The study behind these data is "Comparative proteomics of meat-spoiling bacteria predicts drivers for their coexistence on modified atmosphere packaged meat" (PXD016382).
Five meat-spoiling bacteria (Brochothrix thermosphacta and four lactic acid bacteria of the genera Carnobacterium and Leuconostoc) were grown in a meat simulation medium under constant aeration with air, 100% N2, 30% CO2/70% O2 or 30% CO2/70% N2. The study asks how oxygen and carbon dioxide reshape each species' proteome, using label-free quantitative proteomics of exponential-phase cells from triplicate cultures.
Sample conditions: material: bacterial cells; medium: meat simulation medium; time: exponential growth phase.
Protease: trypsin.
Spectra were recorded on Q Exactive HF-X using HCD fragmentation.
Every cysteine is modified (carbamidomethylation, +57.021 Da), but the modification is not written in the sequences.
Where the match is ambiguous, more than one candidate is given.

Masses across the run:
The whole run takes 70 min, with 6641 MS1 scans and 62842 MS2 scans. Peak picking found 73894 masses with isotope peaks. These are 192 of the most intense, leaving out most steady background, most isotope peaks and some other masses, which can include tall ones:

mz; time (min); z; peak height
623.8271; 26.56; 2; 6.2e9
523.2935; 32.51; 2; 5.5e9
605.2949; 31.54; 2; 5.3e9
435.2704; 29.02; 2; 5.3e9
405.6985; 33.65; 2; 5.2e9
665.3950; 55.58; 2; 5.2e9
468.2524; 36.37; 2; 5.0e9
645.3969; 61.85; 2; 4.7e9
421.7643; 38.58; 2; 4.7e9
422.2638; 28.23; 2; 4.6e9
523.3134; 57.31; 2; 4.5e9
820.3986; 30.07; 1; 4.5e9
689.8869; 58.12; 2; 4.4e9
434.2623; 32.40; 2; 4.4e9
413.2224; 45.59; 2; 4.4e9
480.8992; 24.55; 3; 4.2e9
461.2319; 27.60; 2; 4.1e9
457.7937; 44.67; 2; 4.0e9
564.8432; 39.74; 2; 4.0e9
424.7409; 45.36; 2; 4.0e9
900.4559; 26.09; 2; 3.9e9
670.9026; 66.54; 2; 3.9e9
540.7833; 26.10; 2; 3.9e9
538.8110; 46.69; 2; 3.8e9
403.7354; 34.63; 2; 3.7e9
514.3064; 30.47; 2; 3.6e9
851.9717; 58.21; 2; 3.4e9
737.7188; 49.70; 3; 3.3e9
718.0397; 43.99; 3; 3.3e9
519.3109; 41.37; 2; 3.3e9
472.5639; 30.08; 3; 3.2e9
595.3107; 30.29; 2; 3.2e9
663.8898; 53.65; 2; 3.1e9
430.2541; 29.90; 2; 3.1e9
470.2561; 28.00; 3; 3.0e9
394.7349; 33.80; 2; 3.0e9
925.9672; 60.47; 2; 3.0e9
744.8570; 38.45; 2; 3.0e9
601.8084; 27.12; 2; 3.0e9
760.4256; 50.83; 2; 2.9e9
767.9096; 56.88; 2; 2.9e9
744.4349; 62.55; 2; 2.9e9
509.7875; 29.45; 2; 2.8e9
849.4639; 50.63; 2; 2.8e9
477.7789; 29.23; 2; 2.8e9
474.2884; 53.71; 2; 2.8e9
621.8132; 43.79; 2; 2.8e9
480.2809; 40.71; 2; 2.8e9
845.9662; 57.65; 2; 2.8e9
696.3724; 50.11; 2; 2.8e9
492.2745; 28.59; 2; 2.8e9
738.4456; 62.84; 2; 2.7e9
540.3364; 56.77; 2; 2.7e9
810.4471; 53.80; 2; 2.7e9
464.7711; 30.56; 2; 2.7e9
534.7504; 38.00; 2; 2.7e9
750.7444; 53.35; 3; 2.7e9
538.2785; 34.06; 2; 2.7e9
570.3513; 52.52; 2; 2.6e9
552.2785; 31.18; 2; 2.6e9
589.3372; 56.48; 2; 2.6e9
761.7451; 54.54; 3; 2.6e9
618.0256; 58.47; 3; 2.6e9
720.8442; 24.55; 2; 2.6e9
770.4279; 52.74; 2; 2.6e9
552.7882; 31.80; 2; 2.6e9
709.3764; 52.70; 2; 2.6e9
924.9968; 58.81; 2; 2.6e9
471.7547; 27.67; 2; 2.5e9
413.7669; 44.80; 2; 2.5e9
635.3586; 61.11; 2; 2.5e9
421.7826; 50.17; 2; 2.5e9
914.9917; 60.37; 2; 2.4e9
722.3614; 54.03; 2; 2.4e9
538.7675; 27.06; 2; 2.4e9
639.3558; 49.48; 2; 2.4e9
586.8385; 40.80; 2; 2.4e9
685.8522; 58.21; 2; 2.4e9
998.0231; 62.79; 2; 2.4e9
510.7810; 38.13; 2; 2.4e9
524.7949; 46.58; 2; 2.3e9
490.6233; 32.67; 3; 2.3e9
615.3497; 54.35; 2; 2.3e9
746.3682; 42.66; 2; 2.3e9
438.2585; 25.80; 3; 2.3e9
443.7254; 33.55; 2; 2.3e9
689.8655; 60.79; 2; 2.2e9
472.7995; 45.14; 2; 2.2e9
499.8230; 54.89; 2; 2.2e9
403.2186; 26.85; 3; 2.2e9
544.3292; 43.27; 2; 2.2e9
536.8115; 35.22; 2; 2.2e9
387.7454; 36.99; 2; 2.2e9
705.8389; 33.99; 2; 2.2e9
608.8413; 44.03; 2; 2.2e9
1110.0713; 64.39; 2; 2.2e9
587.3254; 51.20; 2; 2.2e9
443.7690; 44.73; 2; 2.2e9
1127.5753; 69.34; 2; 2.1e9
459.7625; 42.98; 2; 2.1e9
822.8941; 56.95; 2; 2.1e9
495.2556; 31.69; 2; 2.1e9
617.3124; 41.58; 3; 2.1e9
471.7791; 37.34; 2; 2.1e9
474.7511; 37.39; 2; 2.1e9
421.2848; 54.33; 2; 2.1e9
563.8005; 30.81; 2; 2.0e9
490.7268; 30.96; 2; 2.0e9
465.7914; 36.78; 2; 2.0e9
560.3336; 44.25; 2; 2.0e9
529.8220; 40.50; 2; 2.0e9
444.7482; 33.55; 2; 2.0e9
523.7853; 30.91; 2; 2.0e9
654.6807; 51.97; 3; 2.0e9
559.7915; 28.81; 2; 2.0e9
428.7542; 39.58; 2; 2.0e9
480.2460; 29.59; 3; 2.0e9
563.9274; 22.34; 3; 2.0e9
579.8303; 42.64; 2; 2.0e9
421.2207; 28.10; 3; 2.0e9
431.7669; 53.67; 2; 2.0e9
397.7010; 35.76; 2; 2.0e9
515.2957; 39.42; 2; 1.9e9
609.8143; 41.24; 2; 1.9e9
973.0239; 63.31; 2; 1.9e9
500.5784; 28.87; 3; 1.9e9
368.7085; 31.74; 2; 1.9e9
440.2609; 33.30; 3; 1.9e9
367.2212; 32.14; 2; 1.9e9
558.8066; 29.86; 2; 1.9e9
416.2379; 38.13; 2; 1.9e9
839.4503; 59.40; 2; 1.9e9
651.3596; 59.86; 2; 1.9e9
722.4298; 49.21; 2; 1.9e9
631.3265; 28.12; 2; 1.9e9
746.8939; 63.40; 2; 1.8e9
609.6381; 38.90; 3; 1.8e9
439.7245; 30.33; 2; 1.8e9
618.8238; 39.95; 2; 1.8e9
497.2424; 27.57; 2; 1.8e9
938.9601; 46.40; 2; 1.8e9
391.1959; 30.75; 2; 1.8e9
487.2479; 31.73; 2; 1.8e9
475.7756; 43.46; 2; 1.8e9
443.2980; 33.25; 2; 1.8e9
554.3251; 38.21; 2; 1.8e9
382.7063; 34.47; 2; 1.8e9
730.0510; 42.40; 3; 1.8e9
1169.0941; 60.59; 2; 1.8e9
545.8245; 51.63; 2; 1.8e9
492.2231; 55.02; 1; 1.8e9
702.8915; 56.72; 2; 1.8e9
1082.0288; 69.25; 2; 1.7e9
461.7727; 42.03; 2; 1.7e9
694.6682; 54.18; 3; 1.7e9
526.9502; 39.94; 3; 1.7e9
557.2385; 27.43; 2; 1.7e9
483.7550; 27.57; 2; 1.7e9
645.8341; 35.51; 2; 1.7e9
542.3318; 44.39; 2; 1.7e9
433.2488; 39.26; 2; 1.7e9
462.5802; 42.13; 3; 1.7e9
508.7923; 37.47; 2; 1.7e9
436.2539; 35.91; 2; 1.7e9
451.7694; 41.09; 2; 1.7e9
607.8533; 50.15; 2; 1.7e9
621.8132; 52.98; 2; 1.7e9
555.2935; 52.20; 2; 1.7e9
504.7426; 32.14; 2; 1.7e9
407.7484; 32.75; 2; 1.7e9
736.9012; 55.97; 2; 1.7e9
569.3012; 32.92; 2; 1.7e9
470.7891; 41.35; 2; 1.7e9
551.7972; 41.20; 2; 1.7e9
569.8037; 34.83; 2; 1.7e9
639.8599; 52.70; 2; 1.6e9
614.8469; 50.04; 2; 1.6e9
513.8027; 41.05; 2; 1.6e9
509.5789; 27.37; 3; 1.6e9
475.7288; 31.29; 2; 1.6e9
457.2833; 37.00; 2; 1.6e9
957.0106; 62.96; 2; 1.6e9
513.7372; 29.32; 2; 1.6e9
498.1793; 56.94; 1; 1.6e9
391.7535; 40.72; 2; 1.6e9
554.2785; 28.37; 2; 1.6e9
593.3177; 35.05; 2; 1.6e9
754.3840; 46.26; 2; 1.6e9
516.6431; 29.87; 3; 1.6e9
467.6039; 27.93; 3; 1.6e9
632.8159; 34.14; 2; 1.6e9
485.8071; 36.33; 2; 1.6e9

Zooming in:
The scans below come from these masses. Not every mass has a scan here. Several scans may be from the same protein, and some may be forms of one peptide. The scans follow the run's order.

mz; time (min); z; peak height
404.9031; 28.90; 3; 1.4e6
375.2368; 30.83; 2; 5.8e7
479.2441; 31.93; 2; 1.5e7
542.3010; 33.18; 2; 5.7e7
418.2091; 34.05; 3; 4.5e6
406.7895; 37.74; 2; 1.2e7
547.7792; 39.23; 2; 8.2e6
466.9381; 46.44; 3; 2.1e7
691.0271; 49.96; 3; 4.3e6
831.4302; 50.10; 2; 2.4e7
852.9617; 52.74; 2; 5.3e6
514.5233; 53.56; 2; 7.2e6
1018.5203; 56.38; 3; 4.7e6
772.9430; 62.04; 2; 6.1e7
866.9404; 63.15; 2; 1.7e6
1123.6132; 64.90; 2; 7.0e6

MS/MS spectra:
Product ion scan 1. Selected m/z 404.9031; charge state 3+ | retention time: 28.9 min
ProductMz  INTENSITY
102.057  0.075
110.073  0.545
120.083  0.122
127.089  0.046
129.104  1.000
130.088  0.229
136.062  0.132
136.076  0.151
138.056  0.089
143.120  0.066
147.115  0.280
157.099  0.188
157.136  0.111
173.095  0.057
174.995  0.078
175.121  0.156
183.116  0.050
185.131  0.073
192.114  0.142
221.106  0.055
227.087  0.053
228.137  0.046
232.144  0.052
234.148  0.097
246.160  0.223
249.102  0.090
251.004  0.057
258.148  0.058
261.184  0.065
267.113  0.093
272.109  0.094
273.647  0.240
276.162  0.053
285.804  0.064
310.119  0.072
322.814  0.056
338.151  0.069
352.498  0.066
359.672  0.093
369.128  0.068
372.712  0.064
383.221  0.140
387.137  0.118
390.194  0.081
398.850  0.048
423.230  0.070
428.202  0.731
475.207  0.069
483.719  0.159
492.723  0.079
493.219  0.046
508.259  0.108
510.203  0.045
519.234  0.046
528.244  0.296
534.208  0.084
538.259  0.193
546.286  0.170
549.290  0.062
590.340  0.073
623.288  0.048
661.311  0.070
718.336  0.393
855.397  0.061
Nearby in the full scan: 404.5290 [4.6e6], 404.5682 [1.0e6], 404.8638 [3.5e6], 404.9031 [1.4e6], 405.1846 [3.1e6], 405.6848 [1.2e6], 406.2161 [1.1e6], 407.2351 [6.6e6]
Putative peptide: KHGILNSDISK with an M+1 precursor, 50%
Matched peaks: 110.07 [Imm-H], 130.09 [y1-NH3], 147.12 [y1], 234.15 [y2], 549.29 [y5]

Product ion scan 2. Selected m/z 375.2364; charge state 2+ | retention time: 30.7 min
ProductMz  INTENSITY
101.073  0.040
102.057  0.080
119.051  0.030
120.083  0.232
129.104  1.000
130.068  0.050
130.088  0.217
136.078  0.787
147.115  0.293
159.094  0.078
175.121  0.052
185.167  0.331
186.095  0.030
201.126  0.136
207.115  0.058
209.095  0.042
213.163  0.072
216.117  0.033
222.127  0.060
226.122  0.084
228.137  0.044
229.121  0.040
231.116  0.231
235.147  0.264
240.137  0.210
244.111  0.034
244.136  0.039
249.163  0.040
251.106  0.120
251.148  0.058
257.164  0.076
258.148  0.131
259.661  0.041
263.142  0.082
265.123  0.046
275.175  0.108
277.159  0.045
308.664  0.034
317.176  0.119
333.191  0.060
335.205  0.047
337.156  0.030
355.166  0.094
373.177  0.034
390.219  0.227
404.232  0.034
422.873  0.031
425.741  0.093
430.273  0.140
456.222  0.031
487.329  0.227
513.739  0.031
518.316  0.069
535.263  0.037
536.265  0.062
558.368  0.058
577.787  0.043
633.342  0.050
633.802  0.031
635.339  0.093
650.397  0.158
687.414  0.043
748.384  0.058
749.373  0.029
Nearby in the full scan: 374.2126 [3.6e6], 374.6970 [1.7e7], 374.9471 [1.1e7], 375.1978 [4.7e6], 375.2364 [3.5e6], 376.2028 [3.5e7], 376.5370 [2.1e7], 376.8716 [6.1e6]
Putative peptide: no peptide assigned

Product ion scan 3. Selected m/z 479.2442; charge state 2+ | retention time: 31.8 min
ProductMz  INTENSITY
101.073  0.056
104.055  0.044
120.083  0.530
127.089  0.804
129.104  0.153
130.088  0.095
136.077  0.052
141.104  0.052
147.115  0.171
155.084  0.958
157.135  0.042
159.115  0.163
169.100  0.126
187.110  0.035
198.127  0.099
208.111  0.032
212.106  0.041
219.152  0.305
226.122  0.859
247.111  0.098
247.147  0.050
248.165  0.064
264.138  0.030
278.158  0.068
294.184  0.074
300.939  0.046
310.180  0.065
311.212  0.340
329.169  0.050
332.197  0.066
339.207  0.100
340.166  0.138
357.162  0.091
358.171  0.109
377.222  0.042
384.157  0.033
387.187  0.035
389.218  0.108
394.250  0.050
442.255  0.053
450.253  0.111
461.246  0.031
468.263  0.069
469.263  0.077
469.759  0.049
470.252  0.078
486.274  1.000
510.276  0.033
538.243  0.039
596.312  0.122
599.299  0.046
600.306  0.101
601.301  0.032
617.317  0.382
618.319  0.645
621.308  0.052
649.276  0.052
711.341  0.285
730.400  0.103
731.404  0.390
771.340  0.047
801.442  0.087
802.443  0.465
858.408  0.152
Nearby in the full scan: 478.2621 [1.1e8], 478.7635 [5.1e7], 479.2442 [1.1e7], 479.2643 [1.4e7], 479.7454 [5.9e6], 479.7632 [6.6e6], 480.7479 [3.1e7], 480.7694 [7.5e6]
Putative peptide: VFDGTQYK, 99%
Matched peaks: 101.07 [Imm-Q], 120.08 [Imm-F], 129.10 [y1-H2O], 130.09 [y1-NH3], 136.08 [Imm-Y], 147.12 [y1], 219.15 [a2], 247.15 [b2], 310.18 [y2], 596.31 [y5], 711.34 [y6], 858.41 [y7]
Probably co-isolated: GPAIMPGGQK/2 at m/z 478.26, with 155.08 [b2], 226.12 [b3], 332.20 [y3], 339.21 [b4], 389.22 [y4], 470.25 [b5], 486.27 [y5], 617.32 [y6], 730.40 [y7], 801.44 [y8]

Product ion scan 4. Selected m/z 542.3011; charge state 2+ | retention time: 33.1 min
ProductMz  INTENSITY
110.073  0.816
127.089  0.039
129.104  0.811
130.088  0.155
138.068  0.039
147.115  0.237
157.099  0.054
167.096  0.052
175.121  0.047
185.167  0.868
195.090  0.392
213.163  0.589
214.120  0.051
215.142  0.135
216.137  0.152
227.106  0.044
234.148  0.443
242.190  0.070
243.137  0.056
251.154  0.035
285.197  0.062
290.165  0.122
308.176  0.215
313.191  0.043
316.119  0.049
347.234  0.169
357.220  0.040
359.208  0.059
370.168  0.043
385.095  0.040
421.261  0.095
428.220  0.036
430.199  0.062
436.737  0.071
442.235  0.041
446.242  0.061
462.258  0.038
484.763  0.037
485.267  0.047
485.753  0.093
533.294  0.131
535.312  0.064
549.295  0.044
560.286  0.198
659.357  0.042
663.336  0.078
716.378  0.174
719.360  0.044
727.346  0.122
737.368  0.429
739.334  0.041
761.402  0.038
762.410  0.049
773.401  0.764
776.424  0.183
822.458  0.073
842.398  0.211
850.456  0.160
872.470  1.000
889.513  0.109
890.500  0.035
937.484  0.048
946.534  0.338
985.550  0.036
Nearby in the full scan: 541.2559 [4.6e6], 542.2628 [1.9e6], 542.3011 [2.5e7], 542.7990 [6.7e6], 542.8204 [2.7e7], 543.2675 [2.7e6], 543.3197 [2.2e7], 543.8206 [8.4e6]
Putative peptide: HGILNSDISK, 99%
Matched peaks: 110.07 [Imm-H], 129.10 [y1-H2O], 130.09 [y1-NH3], 147.12 [y1], 167.10 [a2], 195.09 [b2], 216.14 [y2-H2O], 234.15 [y2], 290.17 [b3-H2O], 308.18 [b3], 347.23 [y3], 421.26 [b4], 430.20 [internal LNSD], 462.26 [y4], 533.29 [precursor-H2O^2+], 535.31 [b5], 549.30 [y5], 663.34 [y6], 719.36 [b7-H2O], 737.37 [b7], 776.42 [y7], 822.46 [a8], 850.46 [b8], 889.51 [y8], 937.48 [b9], 946.53 [y9]
Probably co-isolated: VIVGGVNSPSR/2 at m/z 542.82, with 175.12 [y1], 213.16 [b2], 359.21 [y3], 446.24 [y4], 560.29 [y5], 659.36 [y6], 716.38 [y7], 773.40 [y8], 872.47 [y9], 985.55 [y10]

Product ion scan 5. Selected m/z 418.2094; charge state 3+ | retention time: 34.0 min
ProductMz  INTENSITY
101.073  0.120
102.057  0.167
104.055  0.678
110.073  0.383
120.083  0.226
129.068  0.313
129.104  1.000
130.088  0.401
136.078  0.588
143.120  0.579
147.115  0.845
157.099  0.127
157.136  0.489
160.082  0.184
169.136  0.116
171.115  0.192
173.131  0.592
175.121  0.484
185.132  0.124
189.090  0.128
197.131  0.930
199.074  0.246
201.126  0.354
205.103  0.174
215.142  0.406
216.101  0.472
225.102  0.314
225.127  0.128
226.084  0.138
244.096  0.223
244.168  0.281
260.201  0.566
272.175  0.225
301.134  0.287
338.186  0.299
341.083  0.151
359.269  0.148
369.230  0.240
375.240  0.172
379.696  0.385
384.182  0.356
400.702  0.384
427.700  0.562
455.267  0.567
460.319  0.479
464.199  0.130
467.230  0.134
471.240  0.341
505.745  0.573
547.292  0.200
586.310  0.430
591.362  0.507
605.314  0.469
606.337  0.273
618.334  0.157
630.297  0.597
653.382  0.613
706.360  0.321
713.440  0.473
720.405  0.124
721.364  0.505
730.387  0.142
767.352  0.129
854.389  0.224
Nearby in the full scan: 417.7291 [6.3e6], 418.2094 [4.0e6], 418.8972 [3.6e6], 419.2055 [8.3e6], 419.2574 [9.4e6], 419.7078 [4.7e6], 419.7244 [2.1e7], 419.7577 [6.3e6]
Putative peptide: EIGVSHYEYR, 99%
Matched peaks: 102.06 [a1], 110.07 [Imm-H], 136.08 [Imm-Y], 175.12 [y1], 215.14 [a2], 225.13 [b2-H2O], 338.19 [y2], 384.18 [y5^2+], 427.70 [y6^2+], 467.23 [y3], 505.75 [y8^2+], 605.31 [b6-H2O], 630.30 [y4], 767.35 [y5], 854.39 [y6]

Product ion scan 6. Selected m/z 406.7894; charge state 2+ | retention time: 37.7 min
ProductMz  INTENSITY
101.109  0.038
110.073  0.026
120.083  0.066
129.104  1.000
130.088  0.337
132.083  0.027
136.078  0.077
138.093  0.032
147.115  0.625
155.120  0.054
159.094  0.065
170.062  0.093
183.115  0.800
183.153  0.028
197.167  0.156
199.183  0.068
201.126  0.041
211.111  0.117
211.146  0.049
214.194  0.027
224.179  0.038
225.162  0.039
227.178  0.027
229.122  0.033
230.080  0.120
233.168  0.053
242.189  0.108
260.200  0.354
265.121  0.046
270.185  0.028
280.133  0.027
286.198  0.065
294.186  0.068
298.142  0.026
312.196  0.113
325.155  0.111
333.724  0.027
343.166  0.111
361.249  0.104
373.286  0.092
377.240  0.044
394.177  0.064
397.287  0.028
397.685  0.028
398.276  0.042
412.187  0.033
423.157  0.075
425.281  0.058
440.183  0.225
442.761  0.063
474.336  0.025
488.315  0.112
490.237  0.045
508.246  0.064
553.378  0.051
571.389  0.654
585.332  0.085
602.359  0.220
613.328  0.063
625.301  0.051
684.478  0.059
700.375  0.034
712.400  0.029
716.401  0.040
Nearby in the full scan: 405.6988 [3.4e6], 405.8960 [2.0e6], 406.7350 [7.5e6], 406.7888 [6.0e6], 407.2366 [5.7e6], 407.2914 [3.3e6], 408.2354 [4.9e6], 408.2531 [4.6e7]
Putative peptide: KIPLTLK, 98%
Matched peaks: 101.11 [a1], 129.10 [y1-H2O], 130.09 [y1-NH3], 147.12 [y1], 214.19 [a2], 224.18 [b2-H2O], 225.16 [b2-NH3], 242.19 [b2], 260.20 [y2], 286.20 [y5^2+], 294.19 [internal PLT-H2O], 312.20 [internal PLT], 361.25 [y3], 398.28 [precursor-NH3^2+], 425.28 [internal IPLT], 474.34 [y4], 553.38 [b5], 571.39 [y5], 684.48 [y6]

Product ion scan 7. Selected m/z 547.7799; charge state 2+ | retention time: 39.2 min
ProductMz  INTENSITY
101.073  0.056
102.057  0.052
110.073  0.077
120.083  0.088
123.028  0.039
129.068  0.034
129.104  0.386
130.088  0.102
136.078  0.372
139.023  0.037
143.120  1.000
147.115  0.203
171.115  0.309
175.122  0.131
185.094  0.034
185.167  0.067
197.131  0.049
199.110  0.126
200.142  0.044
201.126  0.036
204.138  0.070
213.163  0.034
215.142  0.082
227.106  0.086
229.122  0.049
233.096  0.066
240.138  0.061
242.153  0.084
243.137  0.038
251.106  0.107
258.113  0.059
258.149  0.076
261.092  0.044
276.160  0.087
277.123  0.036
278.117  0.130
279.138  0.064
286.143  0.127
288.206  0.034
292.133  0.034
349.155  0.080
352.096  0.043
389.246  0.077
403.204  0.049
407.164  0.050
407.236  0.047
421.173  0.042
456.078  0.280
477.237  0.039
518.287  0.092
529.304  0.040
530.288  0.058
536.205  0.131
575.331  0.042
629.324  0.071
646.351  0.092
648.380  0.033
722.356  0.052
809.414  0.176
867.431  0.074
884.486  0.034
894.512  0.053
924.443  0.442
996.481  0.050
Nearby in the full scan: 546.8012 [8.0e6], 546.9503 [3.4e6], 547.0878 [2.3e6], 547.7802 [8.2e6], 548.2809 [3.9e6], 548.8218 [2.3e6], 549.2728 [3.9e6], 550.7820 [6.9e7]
Putative peptide: GLDYQEIEK, 99%
Matched peaks: 101.07 [Imm-Q], 102.06 [Imm-E], 129.10 [y1-H2O], 130.09 [y1-NH3], 136.08 [Imm-Y], 143.12 [a2], 147.12 [y1], 171.12 [b2], 201.13 [internal LD-CO], 215.14 [internal EI-CO], 229.12 [internal LD], 243.14 [internal EI], 258.11 [internal QE], 258.15 [a3], 276.16 [y2], 286.14 [b3], 292.13 [internal YQ], 389.25 [y3], 407.16 [internal DYQ], 518.29 [y4], 536.21 [internal DYQE], 629.32 [y5-NH3], 646.35 [y5], 809.41 [y6], 924.44 [y7]

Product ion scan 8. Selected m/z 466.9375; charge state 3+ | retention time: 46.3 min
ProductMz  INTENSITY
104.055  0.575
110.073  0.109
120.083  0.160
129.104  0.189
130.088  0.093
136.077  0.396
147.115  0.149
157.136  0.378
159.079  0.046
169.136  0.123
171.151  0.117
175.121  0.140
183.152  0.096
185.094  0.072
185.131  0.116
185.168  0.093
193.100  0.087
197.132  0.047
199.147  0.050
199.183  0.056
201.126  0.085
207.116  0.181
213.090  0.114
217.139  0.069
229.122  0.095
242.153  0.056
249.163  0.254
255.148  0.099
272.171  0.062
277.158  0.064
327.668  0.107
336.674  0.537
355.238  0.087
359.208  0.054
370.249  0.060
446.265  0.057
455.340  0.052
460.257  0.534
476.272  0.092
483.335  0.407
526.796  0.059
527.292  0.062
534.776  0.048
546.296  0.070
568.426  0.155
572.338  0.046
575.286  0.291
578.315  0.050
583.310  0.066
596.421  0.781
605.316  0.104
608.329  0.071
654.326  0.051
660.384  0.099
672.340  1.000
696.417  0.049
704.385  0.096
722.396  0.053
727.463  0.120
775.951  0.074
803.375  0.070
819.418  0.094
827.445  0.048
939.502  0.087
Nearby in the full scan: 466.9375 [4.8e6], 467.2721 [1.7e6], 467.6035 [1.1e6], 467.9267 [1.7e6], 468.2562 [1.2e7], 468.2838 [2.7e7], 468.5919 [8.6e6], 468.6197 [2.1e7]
Putative peptide: KGLALIMPDTSPR, 99%
Matched peaks: 104.06 [Imm-M], 157.14 [internal LA-CO], 175.12 [y1], 185.09 [internal SP], 185.13 [internal LA], 213.09 [internal PD], 242.15 [internal GLA], 255.15 [y2-NH3], 327.67 [y6-H2O^2+], 336.67 [y6^2+], 355.24 [internal GLAL], 359.21 [y3], 370.25 [b4], 455.34 [a5], 460.26 [y4], 483.34 [b5], 568.43 [a6], 575.29 [y5], 596.42 [b6], 654.33 [y6-H2O], 672.34 [y6], 727.46 [b7], 803.38 [y7]

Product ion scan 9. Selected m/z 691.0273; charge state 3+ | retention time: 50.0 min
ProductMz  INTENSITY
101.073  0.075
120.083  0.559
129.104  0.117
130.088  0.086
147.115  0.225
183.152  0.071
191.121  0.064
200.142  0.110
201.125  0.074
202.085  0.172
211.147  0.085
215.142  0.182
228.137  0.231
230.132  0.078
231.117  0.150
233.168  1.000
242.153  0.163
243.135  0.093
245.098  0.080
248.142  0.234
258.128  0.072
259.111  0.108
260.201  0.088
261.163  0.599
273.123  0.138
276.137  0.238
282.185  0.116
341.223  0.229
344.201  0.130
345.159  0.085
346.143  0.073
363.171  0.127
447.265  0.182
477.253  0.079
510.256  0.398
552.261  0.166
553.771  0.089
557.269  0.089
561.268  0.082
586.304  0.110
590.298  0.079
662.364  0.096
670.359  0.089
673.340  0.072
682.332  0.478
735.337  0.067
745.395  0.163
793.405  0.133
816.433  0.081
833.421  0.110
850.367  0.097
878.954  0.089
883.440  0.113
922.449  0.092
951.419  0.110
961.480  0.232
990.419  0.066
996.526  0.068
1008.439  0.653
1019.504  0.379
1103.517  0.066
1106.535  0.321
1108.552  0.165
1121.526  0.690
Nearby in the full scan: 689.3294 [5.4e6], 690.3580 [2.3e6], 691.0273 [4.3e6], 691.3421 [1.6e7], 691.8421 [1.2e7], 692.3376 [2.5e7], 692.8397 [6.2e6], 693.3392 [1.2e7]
Putative peptide: none found

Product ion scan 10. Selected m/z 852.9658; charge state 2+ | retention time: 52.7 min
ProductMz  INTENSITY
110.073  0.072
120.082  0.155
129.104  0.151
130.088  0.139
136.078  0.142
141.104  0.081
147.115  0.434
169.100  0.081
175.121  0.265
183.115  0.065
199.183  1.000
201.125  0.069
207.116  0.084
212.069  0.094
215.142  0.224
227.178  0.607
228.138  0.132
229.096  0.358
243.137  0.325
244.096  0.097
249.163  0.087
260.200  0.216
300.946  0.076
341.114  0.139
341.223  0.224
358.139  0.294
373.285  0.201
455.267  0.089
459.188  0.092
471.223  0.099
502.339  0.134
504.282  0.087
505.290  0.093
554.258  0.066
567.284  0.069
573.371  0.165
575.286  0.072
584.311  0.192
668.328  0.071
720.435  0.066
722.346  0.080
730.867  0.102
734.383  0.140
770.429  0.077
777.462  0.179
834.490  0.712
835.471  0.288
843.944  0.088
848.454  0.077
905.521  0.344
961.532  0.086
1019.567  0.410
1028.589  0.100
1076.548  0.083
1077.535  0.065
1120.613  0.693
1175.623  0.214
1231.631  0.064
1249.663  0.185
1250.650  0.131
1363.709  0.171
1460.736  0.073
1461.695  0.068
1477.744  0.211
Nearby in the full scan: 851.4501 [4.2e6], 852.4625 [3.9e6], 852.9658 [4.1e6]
Putative peptide: IINNETNAGGFAELIK with an M+1 precursor, 99%
Matched peaks: 120.08 [Imm-F], 129.10 [y1-H2O], 130.09 [y1-NH3], 147.12 [y1], 199.18 [a2], 215.14 [internal EL-CO], 227.18 [b2], 228.14 [internal IN], 229.10 [internal NN], 243.14 [internal EL], 244.10 [internal NE], 260.20 [y2], 341.22 [b3], 358.14 [internal NNE], 373.29 [y3], 455.27 [b4], 459.19 [internal NNET], 471.22 [internal INNE], 567.28 [b5-NH3], 573.37 [y5], 584.31 [b5], 668.33 [b6-NH3], 720.44 [y6], 730.87 [y14-NH3^2+], 777.46 [y7], 834.49 [y8], 843.94 [precursor-NH3^2+], 905.52 [y9], 1019.57 [y10], 1120.61 [y11], 1249.66 [y12], 1363.71 [y13], 1477.74 [y14]

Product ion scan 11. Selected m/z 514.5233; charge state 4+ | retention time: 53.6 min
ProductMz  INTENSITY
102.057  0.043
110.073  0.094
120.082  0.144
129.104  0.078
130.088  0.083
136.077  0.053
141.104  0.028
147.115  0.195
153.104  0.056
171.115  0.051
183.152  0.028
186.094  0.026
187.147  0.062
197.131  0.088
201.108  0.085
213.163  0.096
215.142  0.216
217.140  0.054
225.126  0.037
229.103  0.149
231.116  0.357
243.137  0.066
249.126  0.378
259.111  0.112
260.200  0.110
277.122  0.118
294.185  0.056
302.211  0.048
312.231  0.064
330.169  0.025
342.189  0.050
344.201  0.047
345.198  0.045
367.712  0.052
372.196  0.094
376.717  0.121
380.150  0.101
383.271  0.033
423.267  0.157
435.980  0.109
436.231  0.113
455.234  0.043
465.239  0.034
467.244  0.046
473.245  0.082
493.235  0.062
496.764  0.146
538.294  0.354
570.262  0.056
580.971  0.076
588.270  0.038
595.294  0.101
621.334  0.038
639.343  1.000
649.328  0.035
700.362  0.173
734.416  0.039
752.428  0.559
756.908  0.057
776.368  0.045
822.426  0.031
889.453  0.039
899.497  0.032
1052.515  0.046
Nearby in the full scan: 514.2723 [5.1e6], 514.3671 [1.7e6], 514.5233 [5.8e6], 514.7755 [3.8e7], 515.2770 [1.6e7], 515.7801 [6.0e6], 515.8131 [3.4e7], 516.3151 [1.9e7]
Putative peptide: ELAPMIPIHYLSHEEFK with an M+1 precursor, 99%
Matched peaks: 102.06 [a1], 110.07 [Imm-H], 120.08 [Imm-F], 129.10 [y1-H2O], 130.09 [y1-NH3], 136.08 [Imm-Y], 147.12 [y1], 215.14 [a2], 225.13 [b2-H2O], 243.14 [b2], 294.19 [y2], 342.19 [internal PMI], 435.98 [y14^4+], 436.23 [y14^4+ M+1], 467.24 [y11^3+], 580.97 [y14^3+], 595.29 [y9^2+], 700.36 [y11^2+], 756.91 [y12^2+], 776.37 [y6], 822.43 [y13^2+], 889.45 [y7], 1052.52 [y8]

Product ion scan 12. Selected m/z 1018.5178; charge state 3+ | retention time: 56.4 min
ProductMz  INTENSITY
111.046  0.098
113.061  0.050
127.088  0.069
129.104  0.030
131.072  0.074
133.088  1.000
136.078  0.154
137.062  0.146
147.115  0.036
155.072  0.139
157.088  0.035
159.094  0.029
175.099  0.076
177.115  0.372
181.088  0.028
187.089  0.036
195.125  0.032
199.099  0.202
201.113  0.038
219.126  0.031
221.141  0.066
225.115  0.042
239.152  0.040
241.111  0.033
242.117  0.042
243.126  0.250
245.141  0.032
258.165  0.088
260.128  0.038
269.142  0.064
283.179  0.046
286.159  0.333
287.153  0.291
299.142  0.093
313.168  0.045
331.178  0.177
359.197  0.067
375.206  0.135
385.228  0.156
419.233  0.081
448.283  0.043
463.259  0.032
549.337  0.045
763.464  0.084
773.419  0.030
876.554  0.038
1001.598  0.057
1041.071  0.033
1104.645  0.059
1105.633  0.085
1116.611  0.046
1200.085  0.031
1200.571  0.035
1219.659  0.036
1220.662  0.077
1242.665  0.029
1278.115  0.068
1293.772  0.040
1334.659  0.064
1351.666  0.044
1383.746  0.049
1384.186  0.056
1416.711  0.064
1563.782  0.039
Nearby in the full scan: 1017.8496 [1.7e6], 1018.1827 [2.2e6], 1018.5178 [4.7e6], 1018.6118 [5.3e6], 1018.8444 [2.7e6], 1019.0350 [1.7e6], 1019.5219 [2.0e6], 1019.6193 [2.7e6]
Putative peptide: YYDEDSSIDIQFNGIPKPVVPIESAEK, 35%
Matched peaks: 129.10 [y1-H2O], 136.08 [Imm-Y], 147.12 [y1], 299.14 [a2], 1041.07 [y19^2+]

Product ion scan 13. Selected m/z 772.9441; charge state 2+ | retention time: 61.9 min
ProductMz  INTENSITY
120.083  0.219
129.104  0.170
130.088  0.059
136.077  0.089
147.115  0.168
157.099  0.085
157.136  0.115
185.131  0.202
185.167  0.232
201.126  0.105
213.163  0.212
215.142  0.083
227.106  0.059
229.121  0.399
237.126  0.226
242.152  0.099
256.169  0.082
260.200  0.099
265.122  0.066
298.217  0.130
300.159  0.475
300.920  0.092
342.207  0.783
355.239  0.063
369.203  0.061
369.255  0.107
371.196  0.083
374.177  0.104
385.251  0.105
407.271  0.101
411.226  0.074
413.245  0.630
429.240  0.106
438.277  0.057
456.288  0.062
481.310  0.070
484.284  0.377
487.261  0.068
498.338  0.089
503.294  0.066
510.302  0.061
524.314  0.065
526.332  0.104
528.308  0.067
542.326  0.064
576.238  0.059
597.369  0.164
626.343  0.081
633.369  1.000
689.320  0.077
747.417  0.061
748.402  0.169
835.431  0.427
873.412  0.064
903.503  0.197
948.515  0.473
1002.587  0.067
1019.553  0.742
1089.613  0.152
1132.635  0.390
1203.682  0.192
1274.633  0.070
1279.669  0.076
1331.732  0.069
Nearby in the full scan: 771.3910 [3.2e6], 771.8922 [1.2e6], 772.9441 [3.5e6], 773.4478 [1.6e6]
Putative peptide: IDLALALSDPEFIK, 99%
Matched peaks: 120.08 [Imm-F], 129.10 [y1-H2O], 130.09 [y1-NH3], 147.12 [y1], 157.14 [internal LA-CO], 185.13 [internal LA], 201.13 [a2], 227.11 [internal PE], 229.12 [b2], 256.17 [internal ALA], 260.20 [y2], 298.22 [internal LAL], 300.16 [internal DLA], 342.21 [b3], 369.26 [internal LALA], 374.18 [internal PEF], 385.25 [a4], 407.27 [y3], 413.25 [b4], 487.26 [internal PEFI], 498.34 [a5], 526.33 [b5], 597.37 [b6], 633.37 [y5], 748.40 [y6], 835.43 [y7], 948.52 [y8], 1019.55 [y9], 1132.64 [y10], 1203.68 [y11]
Probably co-isolated: IVEISVGVLMGDAIK/2 at m/z 772.46, with 213.16 [b2], 542.33 [b5], 747.42 [y7], 903.50 [y9], 1089.61 [y11]

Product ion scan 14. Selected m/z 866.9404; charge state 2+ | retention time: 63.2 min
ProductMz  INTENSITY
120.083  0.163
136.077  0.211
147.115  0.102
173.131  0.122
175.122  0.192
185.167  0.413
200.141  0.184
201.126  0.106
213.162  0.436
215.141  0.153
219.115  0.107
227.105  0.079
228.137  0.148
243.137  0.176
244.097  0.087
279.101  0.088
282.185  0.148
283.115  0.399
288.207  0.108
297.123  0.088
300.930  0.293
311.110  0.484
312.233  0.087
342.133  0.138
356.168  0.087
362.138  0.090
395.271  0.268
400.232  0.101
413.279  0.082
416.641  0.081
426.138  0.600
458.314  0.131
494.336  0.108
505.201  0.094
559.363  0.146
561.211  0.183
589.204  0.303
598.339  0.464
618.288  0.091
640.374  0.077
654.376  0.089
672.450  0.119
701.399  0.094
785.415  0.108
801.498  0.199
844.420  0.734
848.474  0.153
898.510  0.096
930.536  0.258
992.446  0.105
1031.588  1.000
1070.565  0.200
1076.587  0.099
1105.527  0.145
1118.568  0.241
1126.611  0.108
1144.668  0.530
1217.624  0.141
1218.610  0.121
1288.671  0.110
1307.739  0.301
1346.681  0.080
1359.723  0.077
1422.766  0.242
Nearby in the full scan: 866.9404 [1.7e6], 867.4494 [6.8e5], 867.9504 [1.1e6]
Putative peptide: M(+15.99)YDYITEELTGILR, 99%
Matched peaks: 136.08 [Imm-Y], 175.12 [y1], 215.14 [internal IT], 243.14 [internal EL], 279.10 [internal YD], 283.12 [a2], 288.21 [y2], 311.11 [b2], 362.14 [b3-CH4SO], 426.14 [b3], 458.31 [y4], 559.36 [y5], 561.21 [a4], 589.20 [b4], 654.38 [y11^2+], 672.45 [y6], 801.50 [y7], 930.54 [y8], 1031.59 [y9], 1144.67 [y10], 1307.74 [y11], 1422.77 [y12]

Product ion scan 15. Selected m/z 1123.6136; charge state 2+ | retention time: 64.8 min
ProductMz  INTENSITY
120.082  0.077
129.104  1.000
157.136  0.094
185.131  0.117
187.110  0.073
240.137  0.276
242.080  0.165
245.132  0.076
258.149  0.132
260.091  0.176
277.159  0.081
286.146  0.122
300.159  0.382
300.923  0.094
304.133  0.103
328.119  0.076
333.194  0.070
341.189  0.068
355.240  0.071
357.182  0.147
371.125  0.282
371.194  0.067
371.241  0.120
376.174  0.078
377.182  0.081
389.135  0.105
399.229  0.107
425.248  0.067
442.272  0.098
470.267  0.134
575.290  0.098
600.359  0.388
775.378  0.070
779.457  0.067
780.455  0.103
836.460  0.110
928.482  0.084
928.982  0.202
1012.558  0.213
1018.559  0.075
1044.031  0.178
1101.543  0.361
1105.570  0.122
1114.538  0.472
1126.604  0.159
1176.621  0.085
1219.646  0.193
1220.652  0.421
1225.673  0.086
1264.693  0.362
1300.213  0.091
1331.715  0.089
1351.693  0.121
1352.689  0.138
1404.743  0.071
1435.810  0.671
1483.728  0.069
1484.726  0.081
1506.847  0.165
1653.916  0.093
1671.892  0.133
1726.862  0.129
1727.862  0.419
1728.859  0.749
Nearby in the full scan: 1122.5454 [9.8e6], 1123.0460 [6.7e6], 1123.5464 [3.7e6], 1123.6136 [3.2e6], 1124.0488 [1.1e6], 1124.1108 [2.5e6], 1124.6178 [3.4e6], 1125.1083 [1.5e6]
Putative peptide: FSSISAFAPIVNPSEVPWGIK, 90%
Matched peaks: 120.08 [Imm-F], 129.10 [y1-H2O], 304.13 [b3-H2O], 575.29 [b6-H2O], 600.36 [y5], 1012.56 [y9], 1126.60 [y10], 1225.67 [y11], 1331.72 [b13], 1435.81 [y13], 1506.85 [y14], 1653.92 [y15]

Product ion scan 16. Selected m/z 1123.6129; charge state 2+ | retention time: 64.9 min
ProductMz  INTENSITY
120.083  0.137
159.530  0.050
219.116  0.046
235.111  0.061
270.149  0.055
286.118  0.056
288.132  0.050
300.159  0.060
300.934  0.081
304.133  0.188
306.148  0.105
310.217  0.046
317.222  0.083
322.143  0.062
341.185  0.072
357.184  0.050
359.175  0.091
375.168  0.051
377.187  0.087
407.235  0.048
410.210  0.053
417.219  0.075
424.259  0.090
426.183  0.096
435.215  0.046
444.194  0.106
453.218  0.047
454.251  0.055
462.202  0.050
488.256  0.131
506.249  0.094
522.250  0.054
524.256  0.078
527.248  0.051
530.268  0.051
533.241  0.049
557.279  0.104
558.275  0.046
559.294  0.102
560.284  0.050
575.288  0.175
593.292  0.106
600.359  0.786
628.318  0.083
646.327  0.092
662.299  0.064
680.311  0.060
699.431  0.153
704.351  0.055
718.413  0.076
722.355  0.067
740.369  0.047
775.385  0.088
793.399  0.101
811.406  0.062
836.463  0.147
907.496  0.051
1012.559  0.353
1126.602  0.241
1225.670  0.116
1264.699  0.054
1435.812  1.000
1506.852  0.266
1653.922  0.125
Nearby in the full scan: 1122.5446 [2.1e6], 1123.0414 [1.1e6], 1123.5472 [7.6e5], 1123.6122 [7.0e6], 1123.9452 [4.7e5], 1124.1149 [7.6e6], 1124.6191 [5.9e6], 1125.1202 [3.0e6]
Same precursor as scan 15 and at about the same time. Shared peaks include scan 15's y5, y9, y10, y11, y13, y14 and y15.
Putative peptide: FSSISAFAPIVNPSEVPWGIK, 99%
Matched peaks: 120.08 [Imm-F], 219.12 [internal AF], 235.11 [b2], 304.13 [b3-H2O], 306.15 [internal SAF], 310.22 [internal PIV], 317.22 [y3], 322.14 [b3], 377.19 [internal SAFA], 417.22 [b4-H2O], 424.26 [internal PIVN], 454.25 [internal PWGI], 575.29 [b6-H2O], 600.36 [y5], 699.43 [y6], 718.41 [y13^2+], 722.36 [b7-H2O], 740.37 [b7], 793.40 [b8-H2O], 811.41 [b8], 1012.56 [y9], 1126.60 [y10], 1225.67 [y11], 1435.81 [y13], 1506.85 [y14], 1653.92 [y15]

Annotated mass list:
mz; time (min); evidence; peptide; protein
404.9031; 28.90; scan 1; KHGILNSDISK with an M+1 precursor (only a guess); rbsD, if the peptide is right
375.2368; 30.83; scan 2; unlabelled; -
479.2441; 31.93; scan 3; VFDGTQYK; fghA
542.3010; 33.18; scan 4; HGILNSDISK; rbsD
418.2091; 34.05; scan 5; EIGVSHYEYR; DUF1398 domain-containing protein (A0AAW9K8K7)
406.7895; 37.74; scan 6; KIPLTLK; fghA
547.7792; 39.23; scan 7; GLDYQEIEK; DUF1398 domain-containing protein (A0AAW9K8K7)
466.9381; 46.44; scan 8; KGLALIMPDTSPR; fghA
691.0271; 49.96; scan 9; unlabelled; -
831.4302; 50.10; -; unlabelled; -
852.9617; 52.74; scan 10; IINNETNAGGFAELIK with an M+1 precursor; DUF1398 domain-containing protein (A0AAW9K8K7)
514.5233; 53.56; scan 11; ELAPMIPIHYLSHEEFK with an M+1 precursor; rbsD
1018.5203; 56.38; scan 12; YYDEDSSIDIQFNGIPKPVVPIESAEK (only a guess); DUF1398 domain-containing protein (A0AAW9K8K7), if the peptide is right
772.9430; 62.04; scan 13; IDLALALSDPEFIK; rbsD
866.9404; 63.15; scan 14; M(+15.99)YDYITEELTGILR; fghA
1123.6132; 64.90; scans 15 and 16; FSSISAFAPIVNPSEVPWGIK; fghA

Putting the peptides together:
- Scans 3, 6, 8, 14, 15 and 16: 5 peptides of S-formylglutathione hydrolase (fghA, A0AAW9K2T2). These scans cover residues 9-16, 72-84, 117-130, 162-182 and 243-249 of its 278 residues.
- Scans 4, 11 and 13: 3 peptides of D-ribose pyranase (rbsD, A0AAW9JQJ1). These scans cover residues 4-13, 40-53 and 86-102 of its 131 residues. Scan 1 may belong here too.
- Scans 5, 7 and 10: 3 peptides of DUF1398 domain-containing protein (RAK27_14215, A0AAW9K8K7). These scans cover residues 2-26 and 30-39 of its 130 residues. Scan 12 may belong here too.